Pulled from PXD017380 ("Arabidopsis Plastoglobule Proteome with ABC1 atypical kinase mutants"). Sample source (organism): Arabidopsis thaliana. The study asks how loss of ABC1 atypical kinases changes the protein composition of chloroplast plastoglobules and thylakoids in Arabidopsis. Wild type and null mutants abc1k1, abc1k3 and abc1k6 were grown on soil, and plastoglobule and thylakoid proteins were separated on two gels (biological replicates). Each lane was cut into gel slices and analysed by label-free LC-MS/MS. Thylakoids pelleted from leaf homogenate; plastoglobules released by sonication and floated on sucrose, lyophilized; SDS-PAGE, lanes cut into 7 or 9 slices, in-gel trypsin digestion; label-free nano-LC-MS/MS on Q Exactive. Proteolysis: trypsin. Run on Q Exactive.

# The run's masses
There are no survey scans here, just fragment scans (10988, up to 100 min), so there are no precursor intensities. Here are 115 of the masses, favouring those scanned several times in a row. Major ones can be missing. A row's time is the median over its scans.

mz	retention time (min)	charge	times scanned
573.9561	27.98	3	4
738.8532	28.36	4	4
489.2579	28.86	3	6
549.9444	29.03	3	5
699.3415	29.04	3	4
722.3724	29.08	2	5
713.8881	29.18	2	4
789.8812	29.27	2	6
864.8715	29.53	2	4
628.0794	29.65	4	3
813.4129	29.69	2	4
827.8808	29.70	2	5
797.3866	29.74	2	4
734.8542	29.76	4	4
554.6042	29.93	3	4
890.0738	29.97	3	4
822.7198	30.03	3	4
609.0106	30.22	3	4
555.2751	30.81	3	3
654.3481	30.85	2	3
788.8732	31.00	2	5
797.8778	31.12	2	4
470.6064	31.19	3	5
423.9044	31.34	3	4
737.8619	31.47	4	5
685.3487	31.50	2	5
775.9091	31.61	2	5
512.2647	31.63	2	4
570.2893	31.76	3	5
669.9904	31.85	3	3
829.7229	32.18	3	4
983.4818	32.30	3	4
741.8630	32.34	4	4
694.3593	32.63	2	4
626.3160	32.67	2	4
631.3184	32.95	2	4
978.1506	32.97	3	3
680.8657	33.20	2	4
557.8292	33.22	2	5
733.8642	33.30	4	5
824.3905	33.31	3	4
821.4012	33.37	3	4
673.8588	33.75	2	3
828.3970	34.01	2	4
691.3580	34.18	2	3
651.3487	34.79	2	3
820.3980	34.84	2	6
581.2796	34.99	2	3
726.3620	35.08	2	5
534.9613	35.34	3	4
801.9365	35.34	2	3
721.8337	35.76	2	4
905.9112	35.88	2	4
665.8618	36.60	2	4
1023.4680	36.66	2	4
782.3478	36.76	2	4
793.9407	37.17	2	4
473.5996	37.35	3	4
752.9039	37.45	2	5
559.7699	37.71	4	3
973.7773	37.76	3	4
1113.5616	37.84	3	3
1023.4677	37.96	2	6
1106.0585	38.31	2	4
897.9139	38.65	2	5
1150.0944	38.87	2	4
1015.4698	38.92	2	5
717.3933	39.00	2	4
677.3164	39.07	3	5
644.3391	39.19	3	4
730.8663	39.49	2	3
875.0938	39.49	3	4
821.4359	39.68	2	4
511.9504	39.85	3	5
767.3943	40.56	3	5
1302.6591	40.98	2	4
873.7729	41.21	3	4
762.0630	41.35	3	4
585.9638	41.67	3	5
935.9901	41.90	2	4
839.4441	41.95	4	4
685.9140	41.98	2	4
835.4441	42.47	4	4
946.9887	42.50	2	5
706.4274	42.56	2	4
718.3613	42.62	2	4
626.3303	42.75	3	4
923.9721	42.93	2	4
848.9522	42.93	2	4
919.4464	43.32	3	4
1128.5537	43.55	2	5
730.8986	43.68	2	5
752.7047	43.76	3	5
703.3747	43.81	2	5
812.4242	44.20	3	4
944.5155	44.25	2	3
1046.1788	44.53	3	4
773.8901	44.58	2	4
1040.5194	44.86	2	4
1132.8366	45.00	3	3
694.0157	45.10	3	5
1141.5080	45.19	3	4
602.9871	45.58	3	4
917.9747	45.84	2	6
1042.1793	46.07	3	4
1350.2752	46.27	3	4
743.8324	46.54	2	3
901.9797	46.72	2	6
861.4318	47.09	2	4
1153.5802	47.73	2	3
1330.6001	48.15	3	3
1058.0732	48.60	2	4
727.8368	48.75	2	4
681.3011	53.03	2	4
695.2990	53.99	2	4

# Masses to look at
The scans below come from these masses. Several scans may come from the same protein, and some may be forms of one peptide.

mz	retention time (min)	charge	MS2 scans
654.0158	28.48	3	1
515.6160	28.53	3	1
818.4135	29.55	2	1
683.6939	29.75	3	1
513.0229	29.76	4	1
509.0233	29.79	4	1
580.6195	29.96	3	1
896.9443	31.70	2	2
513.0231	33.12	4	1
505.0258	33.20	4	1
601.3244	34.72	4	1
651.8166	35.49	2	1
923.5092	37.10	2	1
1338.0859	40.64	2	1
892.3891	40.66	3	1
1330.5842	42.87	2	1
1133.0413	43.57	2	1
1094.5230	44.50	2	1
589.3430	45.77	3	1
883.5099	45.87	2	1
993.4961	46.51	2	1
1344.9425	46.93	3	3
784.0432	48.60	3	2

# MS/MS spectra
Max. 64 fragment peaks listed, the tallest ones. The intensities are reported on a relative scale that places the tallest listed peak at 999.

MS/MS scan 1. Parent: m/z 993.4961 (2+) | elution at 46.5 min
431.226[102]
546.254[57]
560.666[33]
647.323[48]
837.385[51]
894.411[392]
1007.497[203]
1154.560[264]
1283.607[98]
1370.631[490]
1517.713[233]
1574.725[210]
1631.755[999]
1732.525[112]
What each peak is:
546.254 → y4
647.323 → y5
837.385 → y6
894.411 → y7
1007.497 → y8
1154.560 → y9
1283.607 → y10
1370.631 → y11
1517.713 → y12
1574.725 → y13
1631.755 → y14
Candidates, best first:
  LAGIGGFSEFLGW(kyn)TDQQR | good, 85%
From: Rhodanese-like domain-containing protein 11, chloroplastic (STR11, Q0WWT7)

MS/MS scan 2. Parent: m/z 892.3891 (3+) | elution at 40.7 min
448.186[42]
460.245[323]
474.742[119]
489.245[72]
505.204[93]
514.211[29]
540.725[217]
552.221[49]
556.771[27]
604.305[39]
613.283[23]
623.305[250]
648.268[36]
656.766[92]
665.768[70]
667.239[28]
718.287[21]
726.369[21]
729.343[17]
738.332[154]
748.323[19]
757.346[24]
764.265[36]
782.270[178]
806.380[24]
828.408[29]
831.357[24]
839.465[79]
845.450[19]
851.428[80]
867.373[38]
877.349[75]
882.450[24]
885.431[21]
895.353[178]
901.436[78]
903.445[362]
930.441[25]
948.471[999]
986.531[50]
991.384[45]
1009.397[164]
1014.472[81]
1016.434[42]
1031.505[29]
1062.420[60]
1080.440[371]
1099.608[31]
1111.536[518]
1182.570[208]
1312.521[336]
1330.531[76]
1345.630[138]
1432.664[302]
What each peak is:
460.245 → y4
474.742 → y8++
552.221 → b5
623.305 → y5
667.239 → b6
738.332 → y6
764.265 → b7-H2O
782.270 → b7
831.357 → b8-CH4SO
851.428 → y7
877.349 → b8-H2O
895.353 → b8
948.471 → y8
991.384 → b9-H2O
1009.397 → b9
1016.434 → b10-CH4SO
1062.420 → b10-H2O
1080.440 → b10
1111.536 → y9
1182.570 → y10
1312.521 → b12-H2O
1330.531 → b12
1345.630 → y11
1432.664 → y12
Candidates, best first:
  M(ox)GTM(ox)VDDINAYSYAYPLDYPSEK | firm, 99%
From: PsbP domain-containing protein 5, chloroplastic (PPD5, P82715)

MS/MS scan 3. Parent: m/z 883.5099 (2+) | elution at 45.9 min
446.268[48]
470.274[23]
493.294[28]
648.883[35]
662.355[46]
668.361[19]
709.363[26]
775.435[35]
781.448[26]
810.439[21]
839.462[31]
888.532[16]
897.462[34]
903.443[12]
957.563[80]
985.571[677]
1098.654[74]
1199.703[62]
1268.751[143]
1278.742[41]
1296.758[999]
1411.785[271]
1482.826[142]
What each peak is:
446.268 → y4
493.294 → y9++
648.883 → y12++
662.355 → y6
668.361 → b7
775.435 → y7
781.448 → b8
985.571 → y9
1098.654 → y10
1199.703 → y11
1278.742 → y12-H2O
1296.758 → y12
1411.785 → y13
1482.826 → y14
Candidates, best first:
  GLLADPTLPLLTDSALR | firm, 99%
From: Chloroplastic import inner membrane translocase subunit HP30-2 (HP30-2, Q9FLT9)

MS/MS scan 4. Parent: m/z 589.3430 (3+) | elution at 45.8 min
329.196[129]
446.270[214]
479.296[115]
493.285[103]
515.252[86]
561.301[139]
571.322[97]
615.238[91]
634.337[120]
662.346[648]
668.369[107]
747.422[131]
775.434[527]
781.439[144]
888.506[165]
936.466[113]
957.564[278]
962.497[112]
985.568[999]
Same neutral mass as scan 3, at another charge and at about the same time. The peaks in common include scan 3's b7, b8, y4, y6, y7, y9 and y9++.
What each peak is:
446.270 → y4
493.285 → y9++
561.301 → y5
662.346 → y6
668.369 → b7
775.434 → y7
781.439 → b8
888.506 → y8
985.568 → y9
Candidates, best first:
  GLLADPTLPLLTDSALR | good, 90%
From: Chloroplastic import inner membrane translocase subunit HP30-2 (HP30-2, Q9FLT9)

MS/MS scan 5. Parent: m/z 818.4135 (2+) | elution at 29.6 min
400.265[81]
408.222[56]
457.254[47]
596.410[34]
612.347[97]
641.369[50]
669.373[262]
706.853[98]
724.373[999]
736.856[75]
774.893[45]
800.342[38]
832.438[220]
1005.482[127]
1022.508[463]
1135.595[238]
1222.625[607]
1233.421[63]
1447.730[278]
What each peak is:
400.265 → y3
612.347 → y5
669.373 → y6
724.373 → y12++
736.856 → b13-NH3++
774.893 → y13++
832.438 → y7
1005.482 → y8-NH3
1022.508 → y8
1135.595 → y9
1222.625 → y10
1447.730 → y12
Candidates, best first:
  STPQSIW(kyn)YGPDRPK | good, 90%
From: Chlorophyll a-b binding protein 2.2, chloroplastic (LHCB2.2, Q9S7J7) (or a close relative)

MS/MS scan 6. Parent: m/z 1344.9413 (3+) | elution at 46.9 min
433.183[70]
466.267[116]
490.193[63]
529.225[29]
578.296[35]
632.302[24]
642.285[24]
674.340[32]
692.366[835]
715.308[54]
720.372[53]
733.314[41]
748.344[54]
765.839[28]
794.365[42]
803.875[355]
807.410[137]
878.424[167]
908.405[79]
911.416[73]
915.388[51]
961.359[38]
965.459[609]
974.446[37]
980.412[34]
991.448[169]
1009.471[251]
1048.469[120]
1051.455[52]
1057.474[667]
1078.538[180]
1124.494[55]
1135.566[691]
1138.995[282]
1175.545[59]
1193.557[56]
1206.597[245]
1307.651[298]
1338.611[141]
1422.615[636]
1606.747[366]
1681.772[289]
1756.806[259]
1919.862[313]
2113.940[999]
What each peak is:
466.267 → y4
490.193 → int(W(ox)DTA)
578.296 → b5
674.340 → y6-H2O
692.366 → y6
794.365 → b7
803.875 → y15-H2O++
878.424 → y8
908.405 → b8
965.459 → y9
991.448 → b9-H2O
1009.471 → b9
1048.469 → y20-H2O++
1057.474 → y20++
1078.538 → y10
1135.566 → y11
1138.995 → y21++
1175.545 → b11-H2O
1193.557 → b11
1206.597 → y12
1307.651 → y13
1338.611 → b12-H2O
1606.747 → y15-H2O
1681.772 → y16
1756.806 → b16
1919.862 → b17
2113.940 → y20
Candidates, best first:
  YLGPFSENTPSYLTGEYPGDYGW(ox)DTAGLSADPETFAK | speculative, 35%
From: Chlorophyll a-b binding protein 2.2, chloroplastic (LHCB2.2, Q9S7J7) (or a close relative), if the peptide is right

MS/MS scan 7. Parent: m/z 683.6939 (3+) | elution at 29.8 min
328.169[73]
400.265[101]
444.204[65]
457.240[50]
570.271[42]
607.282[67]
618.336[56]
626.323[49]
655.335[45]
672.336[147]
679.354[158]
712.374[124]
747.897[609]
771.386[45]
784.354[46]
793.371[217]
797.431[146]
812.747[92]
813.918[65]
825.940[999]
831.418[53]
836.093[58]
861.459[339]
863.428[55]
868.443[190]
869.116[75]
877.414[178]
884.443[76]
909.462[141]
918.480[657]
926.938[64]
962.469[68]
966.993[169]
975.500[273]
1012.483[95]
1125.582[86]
What each peak is:
400.265 → y3
618.336 → y4
626.323 → b7
712.374 → y11++
747.897 → y12++
797.431 → y13++
825.940 → y14++
861.459 → y15++
884.443 → y6
909.462 → y16-H2O++
918.480 → y16++
966.993 → y17-NH3++
975.500 → y17++
1012.483 → y7
1125.582 → y8
Candidates, best first:
  VNNAGVANALIQHEW(diox)RPK | good, 85%
From: Mitochondrial outer membrane protein porin 3 (VDAC3, Q9SMX3)

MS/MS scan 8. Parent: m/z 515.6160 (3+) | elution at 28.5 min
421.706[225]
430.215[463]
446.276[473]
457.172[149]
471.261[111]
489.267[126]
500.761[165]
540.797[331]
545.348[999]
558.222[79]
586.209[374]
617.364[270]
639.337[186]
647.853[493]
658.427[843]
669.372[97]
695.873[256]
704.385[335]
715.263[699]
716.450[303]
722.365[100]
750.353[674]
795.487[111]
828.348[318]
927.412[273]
What each peak is:
446.276 → y4
500.761 → b9++
540.797 → y10++
545.348 → y5
639.337 → y12-NH3++
647.853 → y12++
658.427 → y6
695.873 → y13-NH3++
704.385 → y13++
722.365 → a7
750.353 → b7
795.487 → y7
Candidates, best first:
  HLDVGNNHLVGTIR | firm, 99%
From: Leucine-rich repeat (LRR) family protein (MFB13.23, F4K217)

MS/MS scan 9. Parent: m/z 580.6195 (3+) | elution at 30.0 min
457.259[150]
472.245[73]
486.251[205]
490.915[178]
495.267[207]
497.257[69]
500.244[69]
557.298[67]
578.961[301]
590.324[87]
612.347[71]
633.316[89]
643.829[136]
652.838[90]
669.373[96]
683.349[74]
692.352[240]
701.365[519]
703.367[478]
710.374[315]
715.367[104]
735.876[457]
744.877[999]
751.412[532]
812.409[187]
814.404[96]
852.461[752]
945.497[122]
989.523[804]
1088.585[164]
What each peak is:
486.251 → y8-H2O++
495.267 → y8++
643.829 → y11-H2O++
652.838 → y11++
692.352 → y12-H2O++
701.365 → y12++
735.876 → y13-H2O++
744.877 → y13++
751.412 → y6
852.461 → y7
989.523 → y8
1088.585 → y9
Candidates, best first:
  TM(ox)SPSEVHTYVNSLR at M+3 | firm, 99%
From: Probable enoyl-CoA hydratase 2, mitochondrial (At4g16800, F4JML5)

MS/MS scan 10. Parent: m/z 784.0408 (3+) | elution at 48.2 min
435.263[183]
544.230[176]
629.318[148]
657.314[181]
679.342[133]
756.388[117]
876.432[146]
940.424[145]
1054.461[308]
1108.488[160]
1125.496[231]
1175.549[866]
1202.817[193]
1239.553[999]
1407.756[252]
What each peak is:
435.263 → y3
544.230 → b5
629.318 → a6
657.314 → b6
679.342 → y5
756.388 → b7
940.424 → y7
1054.461 → y8
1108.488 → y9-NH3
1125.496 → y9
1175.549 → y10-CH4SO
1239.553 → y10
Candidates, best first:
  DIAEDIVNQINANNM(ox)EDIFR | good, 90%
From: Glutamyl-tRNA reductase-binding protein, chloroplastic (GLUTRBP, Q9LU39)

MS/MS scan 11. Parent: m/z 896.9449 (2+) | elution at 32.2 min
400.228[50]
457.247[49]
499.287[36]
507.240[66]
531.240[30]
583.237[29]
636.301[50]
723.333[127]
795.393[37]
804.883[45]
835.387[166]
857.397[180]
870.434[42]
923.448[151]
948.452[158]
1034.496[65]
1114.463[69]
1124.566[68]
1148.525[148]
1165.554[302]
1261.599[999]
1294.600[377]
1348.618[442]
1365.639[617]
What each peak is:
499.287 → b6
636.301 → y5
723.333 → y6
870.434 → b9
923.448 → y8
1148.525 → y10-NH3
1165.554 → y10
1294.600 → y11
1348.618 → y12-NH3
1365.639 → y12
Candidates, best first:
  VSAGLAENQSLSEAW(ox)SK | speculative, 35%
From: a variant or close relative of Photosystem II CP47 reaction center protein (psbB, P56777), if the peptide is right

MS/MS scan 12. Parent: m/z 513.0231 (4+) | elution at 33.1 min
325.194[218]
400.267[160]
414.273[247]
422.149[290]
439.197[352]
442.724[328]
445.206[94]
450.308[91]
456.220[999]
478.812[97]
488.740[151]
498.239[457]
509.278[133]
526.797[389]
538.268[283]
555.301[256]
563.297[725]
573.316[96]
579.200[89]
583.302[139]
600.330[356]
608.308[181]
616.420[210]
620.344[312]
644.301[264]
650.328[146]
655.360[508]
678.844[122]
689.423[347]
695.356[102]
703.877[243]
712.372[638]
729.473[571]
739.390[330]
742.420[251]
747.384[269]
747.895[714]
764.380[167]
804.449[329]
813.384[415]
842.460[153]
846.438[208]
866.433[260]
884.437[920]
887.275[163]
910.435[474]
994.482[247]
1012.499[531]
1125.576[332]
Same neutral mass as scan 7, in a different charge state, but 3 min later. The peaks in common include that scan's y3, y6, y7, y8, y11++ and y12++.
What each peak is:
400.267 → y3
439.197 → b5-NH3
442.724 → y6++
456.220 → b5
498.239 → y7-NH3++
538.268 → b6-NH3
563.297 → y8++
600.330 → y4-H2O
608.308 → b7-H2O
655.360 → y10++
712.372 → y11++
739.390 → y12-NH3++
747.384 → y5
747.895 → y12++
866.433 → y6-H2O
884.437 → y6
994.482 → y7-H2O
1012.499 → y7
1125.576 → y8
Candidates, best first:
  VNNAGVANALIQHEW(diox)RPK | good, 85%
From: Mitochondrial outer membrane protein porin 3 (VDAC3, Q9SMX3)

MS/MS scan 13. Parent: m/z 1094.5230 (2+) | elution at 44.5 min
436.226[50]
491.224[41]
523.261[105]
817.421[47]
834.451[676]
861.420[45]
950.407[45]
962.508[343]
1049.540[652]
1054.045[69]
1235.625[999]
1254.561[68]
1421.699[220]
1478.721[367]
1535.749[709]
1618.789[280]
What each peak is:
436.226 → y3
523.261 → y4
817.421 → y7-NH3
834.451 → y7
962.508 → y9
1049.540 → y10
1235.625 → y11
1421.699 → y12
1478.721 → y13
1535.749 → y14
1618.789 → y15-CH4SO
Candidates, best first:
  VTSFAM(ox)GGWWSGAPTLSFNR | good, 90%
From: Rhodanese-like domain-containing protein 11, chloroplastic (STR11, Q0WWT7)

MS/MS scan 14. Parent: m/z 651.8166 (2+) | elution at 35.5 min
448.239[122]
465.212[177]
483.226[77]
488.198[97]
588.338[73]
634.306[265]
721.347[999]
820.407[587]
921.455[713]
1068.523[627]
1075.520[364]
What each peak is:
448.239 → y4
465.212 → b4-H2O
483.226 → b4
634.306 → y6
820.407 → y8
921.455 → y9
1068.523 → y10
Candidates, best first:
  SFFTVSGEVDSK | firm, 99%
From: Mitochondrial outer membrane protein porin 3 (VDAC3, Q9SMX3)

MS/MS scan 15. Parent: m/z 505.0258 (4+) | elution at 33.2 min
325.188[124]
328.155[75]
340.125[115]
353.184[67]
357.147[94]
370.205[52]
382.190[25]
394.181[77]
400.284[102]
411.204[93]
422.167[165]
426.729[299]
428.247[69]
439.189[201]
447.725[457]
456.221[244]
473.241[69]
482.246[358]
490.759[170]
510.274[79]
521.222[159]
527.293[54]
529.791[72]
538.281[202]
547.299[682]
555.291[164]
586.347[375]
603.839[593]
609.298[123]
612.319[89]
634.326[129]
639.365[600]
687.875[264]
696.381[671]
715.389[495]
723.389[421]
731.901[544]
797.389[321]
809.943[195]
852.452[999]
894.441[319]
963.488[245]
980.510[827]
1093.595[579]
Compared with scan 7, this peptide measures about 31.99 Da lighter. Shifted by that mass, divided by the ion's charge: that scan's y4 to 586.347, y6 to 852.452, y7 to 980.510, y8 to 1093.595, y11++ to 696.381.
What each peak is:
426.729 → y6++
456.221 → b5
482.246 → y7-NH3++
490.759 → y7++
527.293 → a6
547.299 → y8++
555.291 → b6
586.347 → y4
603.839 → y9++
609.298 → b7-NH3
639.365 → y10++
687.875 → y11-NH3++
696.381 → y11++
715.389 → y5
723.389 → y12-NH3++
731.901 → y12++
809.943 → y14++
852.452 → y6
963.488 → y7-NH3
980.510 → y7
1093.595 → y8
Candidates, best first:
  VNNAGVANALIQHEWRPK | firm, 99%
From: Mitochondrial outer membrane protein porin 3 (VDAC3, Q9SMX3)

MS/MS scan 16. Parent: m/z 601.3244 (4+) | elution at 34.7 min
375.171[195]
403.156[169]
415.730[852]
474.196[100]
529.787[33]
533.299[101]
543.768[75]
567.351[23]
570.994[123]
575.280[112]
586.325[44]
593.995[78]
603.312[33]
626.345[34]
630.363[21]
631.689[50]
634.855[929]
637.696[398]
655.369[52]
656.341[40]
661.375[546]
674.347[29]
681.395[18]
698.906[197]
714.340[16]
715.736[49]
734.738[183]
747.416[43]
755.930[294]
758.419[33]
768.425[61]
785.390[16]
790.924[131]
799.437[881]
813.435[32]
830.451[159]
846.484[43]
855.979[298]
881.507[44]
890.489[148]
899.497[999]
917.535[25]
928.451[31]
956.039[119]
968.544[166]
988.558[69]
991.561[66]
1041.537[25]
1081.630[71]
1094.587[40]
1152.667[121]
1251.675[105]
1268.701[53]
What each peak is:
403.156 → b4-H2O
415.730 → y7++
474.196 → b5-H2O
529.787 → y9++
533.299 → y14+++
570.994 → y15+++
575.280 → y5
586.325 → y10++
626.345 → y11-NH3++
634.855 → y11++
637.696 → y17+++
661.375 → y18+++
698.906 → y12++
715.736 → y19+++
734.738 → y20+++
747.416 → y13-NH3++
755.930 → y13++
758.419 → y21+++
790.924 → y14-NH3++
799.437 → y14++
813.435 → y7-NH3
830.451 → y7
855.979 → y15++
890.489 → y16-H2O++
899.497 → y16++
928.451 → y8-NH3
956.039 → y17++
991.561 → y18++
1041.537 → y9-NH3
1251.675 → y11-NH3
1268.701 → y11
Candidates, best first:
  EAGYAISLSNKPLLDVRPSSER | firm, 99%
From: Rhodanese-like domain-containing protein 11, chloroplastic (STR11, Q0WWT7)

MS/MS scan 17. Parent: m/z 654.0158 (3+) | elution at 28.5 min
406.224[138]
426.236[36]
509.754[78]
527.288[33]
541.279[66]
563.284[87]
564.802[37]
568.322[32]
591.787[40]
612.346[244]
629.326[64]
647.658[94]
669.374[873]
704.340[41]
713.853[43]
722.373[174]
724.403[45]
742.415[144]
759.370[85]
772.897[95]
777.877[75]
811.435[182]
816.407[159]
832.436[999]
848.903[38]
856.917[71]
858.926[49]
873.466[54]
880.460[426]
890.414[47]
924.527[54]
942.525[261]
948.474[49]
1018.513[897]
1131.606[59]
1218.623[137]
Relative to scan 5, this peptide measures about 324.21 Da heavier. The peaks in common include that scan's y5, y6 and y7.
What each peak is:
406.224 → b8-H2O++
426.236 → int(PQSI)
509.754 → y8++
564.802 → b10++
612.346 → y5
669.374 → y6
713.853 → y12-NH3++
722.373 → y12++
724.403 → b7-H2O
742.415 → b7
772.897 → y13++
811.435 → b8-H2O
816.407 → y14++
832.436 → y7
858.926 → b15++
880.460 → y15++
924.527 → b9-H2O
942.525 → b9
1018.513 → y8
1131.606 → y9
1218.623 → y10
Candidates, best first:
  TVKSTPQSIWYGPDRPK | firm, 99%
From: Chlorophyll a-b binding protein 2.2, chloroplastic (LHCB2.2, Q9S7J7) (or a close relative)

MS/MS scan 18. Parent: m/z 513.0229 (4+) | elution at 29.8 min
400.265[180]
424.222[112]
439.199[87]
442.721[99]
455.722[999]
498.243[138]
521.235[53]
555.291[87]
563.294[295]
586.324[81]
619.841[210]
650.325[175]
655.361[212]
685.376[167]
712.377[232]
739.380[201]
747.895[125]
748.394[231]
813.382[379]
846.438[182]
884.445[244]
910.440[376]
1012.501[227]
What each peak is:
400.265 → y3
439.199 → b5-NH3
442.721 → y6++
498.243 → y7-NH3++
555.291 → b6
563.294 → y8++
619.841 → y9++
655.361 → y10++
712.377 → y11++
739.380 → y12-NH3++
747.895 → y12++
884.445 → y6
1012.501 → y7
Candidates, best first:
  VNNAGVANALIQHEW(diox)RPK | speculative, 35%
From: Mitochondrial outer membrane protein porin 3 (VDAC3, Q9SMX3), if the peptide is right

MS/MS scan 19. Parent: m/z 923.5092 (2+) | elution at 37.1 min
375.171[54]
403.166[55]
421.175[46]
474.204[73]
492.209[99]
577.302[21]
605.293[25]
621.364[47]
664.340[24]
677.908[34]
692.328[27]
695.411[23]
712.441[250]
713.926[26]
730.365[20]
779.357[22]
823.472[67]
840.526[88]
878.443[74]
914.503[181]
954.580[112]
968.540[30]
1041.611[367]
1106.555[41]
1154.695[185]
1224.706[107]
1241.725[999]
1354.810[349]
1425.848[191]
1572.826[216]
Compared with scan 16, the neutral mass is about 556.26 Da lighter. Moved by the same mass, divided by the ion's charge: that scan's y11 to 712.441 (y6 here), y16++ to 621.364 (y11++ here), y17++ to 677.908 (y12++ here).
What each peak is:
403.166 → b4-H2O
421.175 → b4
474.204 → b5-H2O
492.209 → b5
577.302 → a6
605.293 → b6
621.364 → y11++
664.340 → b13-NH3++
677.908 → y12++
692.328 → b7
695.411 → y6-NH3
712.441 → y6
823.472 → y15++
840.526 → y7
914.503 → parent-H2O++
954.580 → y8
1041.611 → y9
1154.695 → y10
1224.706 → y11-NH3
1241.725 → y11
1354.810 → y12
1425.848 → y13
1572.826 → b15
Candidates, best first:
  EAGYAISLSNKPLLDVR | firm, 99%
From: Rhodanese-like domain-containing protein 11, chloroplastic (STR11, Q0WWT7)

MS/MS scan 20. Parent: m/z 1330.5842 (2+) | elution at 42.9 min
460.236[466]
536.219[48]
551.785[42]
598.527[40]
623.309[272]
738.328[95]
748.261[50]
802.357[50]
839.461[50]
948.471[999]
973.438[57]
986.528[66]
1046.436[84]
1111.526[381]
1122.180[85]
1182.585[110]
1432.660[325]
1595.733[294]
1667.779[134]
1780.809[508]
What each peak is:
460.236 → y4
536.219 → b5
623.309 → y5
738.328 → y6
748.261 → b7-H2O
948.471 → y8
1046.436 → b10-H2O
1111.526 → y9
1182.585 → y10
1432.660 → y12
1595.733 → y13
1780.809 → y15
Candidates, best first:
  M(ox)GTMVDDINAYSYAYPLDYPSEK at M+1 | tentative, 55%
  MGTM(ox)VDDINAYSYAYPLDYPSEK at M+1 | speculative, 35%
From: PsbP domain-containing protein 5, chloroplastic (PPD5, P82715)

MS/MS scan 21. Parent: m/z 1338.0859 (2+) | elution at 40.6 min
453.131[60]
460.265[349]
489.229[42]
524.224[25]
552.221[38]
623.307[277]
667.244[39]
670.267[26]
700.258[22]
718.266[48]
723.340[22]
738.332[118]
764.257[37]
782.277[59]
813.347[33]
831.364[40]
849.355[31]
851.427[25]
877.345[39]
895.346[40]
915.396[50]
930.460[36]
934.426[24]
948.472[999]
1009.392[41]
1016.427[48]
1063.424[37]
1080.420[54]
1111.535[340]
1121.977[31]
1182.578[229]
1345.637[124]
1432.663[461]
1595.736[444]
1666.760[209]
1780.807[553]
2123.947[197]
The same neutral mass as scan 2, in a different charge state and at about the same time. Recurring here: scan 2's y5, y6, y7, y8, y9, y10, y11 and y12.
What each peak is:
524.224 → a5
552.221 → b5
623.307 → y5
667.244 → b6
738.332 → y6
764.257 → b7-H2O
782.277 → b7
831.364 → b8-CH4SO
851.427 → y7
877.345 → b8-H2O
895.346 → b8
930.460 → y8-H2O
948.472 → y8
1009.392 → b9
1063.424 → b10-NH3
1080.420 → b10
1111.535 → y9
1182.578 → y10
1345.637 → y11
1432.663 → y12
1595.736 → y13
1666.760 → y14
1780.807 → y15
2123.947 → y18
Candidates, best first:
  M(ox)GTM(ox)VDDINAYSYAYPLDYPSEK | firm, 99%
From: PsbP domain-containing protein 5, chloroplastic (PPD5, P82715)

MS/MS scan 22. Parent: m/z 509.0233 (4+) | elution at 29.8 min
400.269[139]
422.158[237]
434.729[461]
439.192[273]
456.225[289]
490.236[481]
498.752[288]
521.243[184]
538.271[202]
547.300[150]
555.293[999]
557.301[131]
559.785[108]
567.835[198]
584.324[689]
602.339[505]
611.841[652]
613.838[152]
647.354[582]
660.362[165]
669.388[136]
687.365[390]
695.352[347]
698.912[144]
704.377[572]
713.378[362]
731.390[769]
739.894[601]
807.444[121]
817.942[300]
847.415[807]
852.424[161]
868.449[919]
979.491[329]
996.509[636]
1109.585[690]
Relative to scan 15, the neutral mass is about 15.99 Da heavier. Recurring here: that scan's b5 and b6. Moved by the same mass, divided by the ion's charge: that scan's y4 to 602.339, y5 to 731.390, y6 to 868.449, y6++ to 434.729, y7 to 996.509.
What each peak is:
400.269 → y3
434.729 → y6++
439.192 → b5-NH3
456.225 → b5
490.236 → y7-NH3++
498.752 → y7++
538.271 → b6-NH3
555.293 → b6
602.339 → y4
611.841 → y9++
647.354 → y10++
704.377 → y11++
713.378 → y5-H2O
731.390 → y5
739.894 → y12++
817.942 → y14++
868.449 → y6
979.491 → y7-NH3
996.509 → y7
1109.585 → y8
Candidates, best first:
  VNNAGVANALIQHEW(ox)RPK | good, 85%
From: Mitochondrial outer membrane protein porin 3 (VDAC3, Q9SMX3)

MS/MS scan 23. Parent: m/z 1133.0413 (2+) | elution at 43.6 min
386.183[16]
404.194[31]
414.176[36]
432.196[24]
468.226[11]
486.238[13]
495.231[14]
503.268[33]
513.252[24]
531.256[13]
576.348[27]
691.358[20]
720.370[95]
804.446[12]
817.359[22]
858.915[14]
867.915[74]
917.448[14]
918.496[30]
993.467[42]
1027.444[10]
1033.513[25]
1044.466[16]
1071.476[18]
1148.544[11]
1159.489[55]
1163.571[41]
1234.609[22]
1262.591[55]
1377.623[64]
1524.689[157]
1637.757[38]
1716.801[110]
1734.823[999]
What each peak is:
404.194 → a4
414.176 → b4-H2O
432.196 → b4
513.252 → b5-H2O
531.256 → b5
691.358 → y7
804.446 → y8
858.915 → y16-H2O++
867.915 → y16++
917.448 → y17++
918.496 → y9
1033.513 → y10
1148.544 → y11
1262.591 → y12
1377.623 → y13
1524.689 → y14
1637.757 → y15
1716.801 → y16-H2O
1734.823 → y16
Candidates, best first:
  GSTWVPIFDNDDNLDAGTLSK | firm, 99%
From: Rhodanese-like domain-containing protein 11, chloroplastic (STR11, Q0WWT7)

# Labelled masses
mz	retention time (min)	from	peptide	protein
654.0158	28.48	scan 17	TVKSTPQSIWYGPDRPK	LHCB2.2 (or a close relative)
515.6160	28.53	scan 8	HLDVGNNHLVGTIR	MFB13.23
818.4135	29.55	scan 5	STPQSIW(kyn)YGPDRPK	LHCB2.2 (or a close relative)
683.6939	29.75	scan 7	VNNAGVANALIQHEW(diox)RPK	VDAC3
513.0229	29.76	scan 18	VNNAGVANALIQHEW(diox)RPK (only a guess)	VDAC3, if the peptide is right
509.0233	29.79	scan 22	VNNAGVANALIQHEW(ox)RPK	VDAC3
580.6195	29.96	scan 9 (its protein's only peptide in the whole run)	TM(ox)SPSEVHTYVNSLR at M+3	At4g16800 (rests on one peptide)
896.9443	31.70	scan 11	VSAGLAENQSLSEAW(ox)SK (only a guess)	a variant or close relative of psbB, if the peptide is right
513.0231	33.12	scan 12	VNNAGVANALIQHEW(diox)RPK	VDAC3
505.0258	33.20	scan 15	VNNAGVANALIQHEWRPK	VDAC3
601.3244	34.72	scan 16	EAGYAISLSNKPLLDVRPSSER	STR11
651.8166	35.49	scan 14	SFFTVSGEVDSK	VDAC3
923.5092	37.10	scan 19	EAGYAISLSNKPLLDVR	STR11
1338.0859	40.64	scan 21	M(ox)GTM(ox)VDDINAYSYAYPLDYPSEK	PPD5
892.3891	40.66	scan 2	M(ox)GTM(ox)VDDINAYSYAYPLDYPSEK	PPD5
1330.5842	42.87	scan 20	M(ox)GTMVDDINAYSYAYPLDYPSEK at M+1 (site uncertain)	PPD5
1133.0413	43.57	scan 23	GSTWVPIFDNDDNLDAGTLSK	STR11
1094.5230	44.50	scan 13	VTSFAM(ox)GGWWSGAPTLSFNR	STR11
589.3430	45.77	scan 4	GLLADPTLPLLTDSALR	HP30-2
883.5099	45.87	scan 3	GLLADPTLPLLTDSALR	HP30-2
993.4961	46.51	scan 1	LAGIGGFSEFLGW(kyn)TDQQR	STR11
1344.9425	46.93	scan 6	YLGPFSENTPSYLTGEYPGDYGW(ox)DTAGLSADPETFAK (only a guess)	LHCB2.2 (or a close relative), if the peptide is right
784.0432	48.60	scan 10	DIAEDIVNQINANNM(ox)EDIFR	GLUTRBP

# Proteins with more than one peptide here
- Scans 1, 13, 16, 19 and 23: 5 peptides of Rhodanese-like domain-containing protein 11, chloroplastic (STR11, Q0WWT7). These scans cover residues 95-116, 123-143, 145-164 and 230-247 of its 292 residues.
- Scans 5 and 17: 2 peptides of Chlorophyll a-b binding protein 2.2, chloroplastic (LHCB2.2, Q9S7J7). These scans cover residues 40-56 of its 265 residues. Each could also come from a close relative. Scan 6 may belong here too.
- Scans 7, 12, 14, 15 and 22: 2 peptides of Mitochondrial outer membrane protein porin 3 (VDAC3, Q9SMX3). These scans cover residues 229-258 of its 274 residues. Scan 18 may belong here too.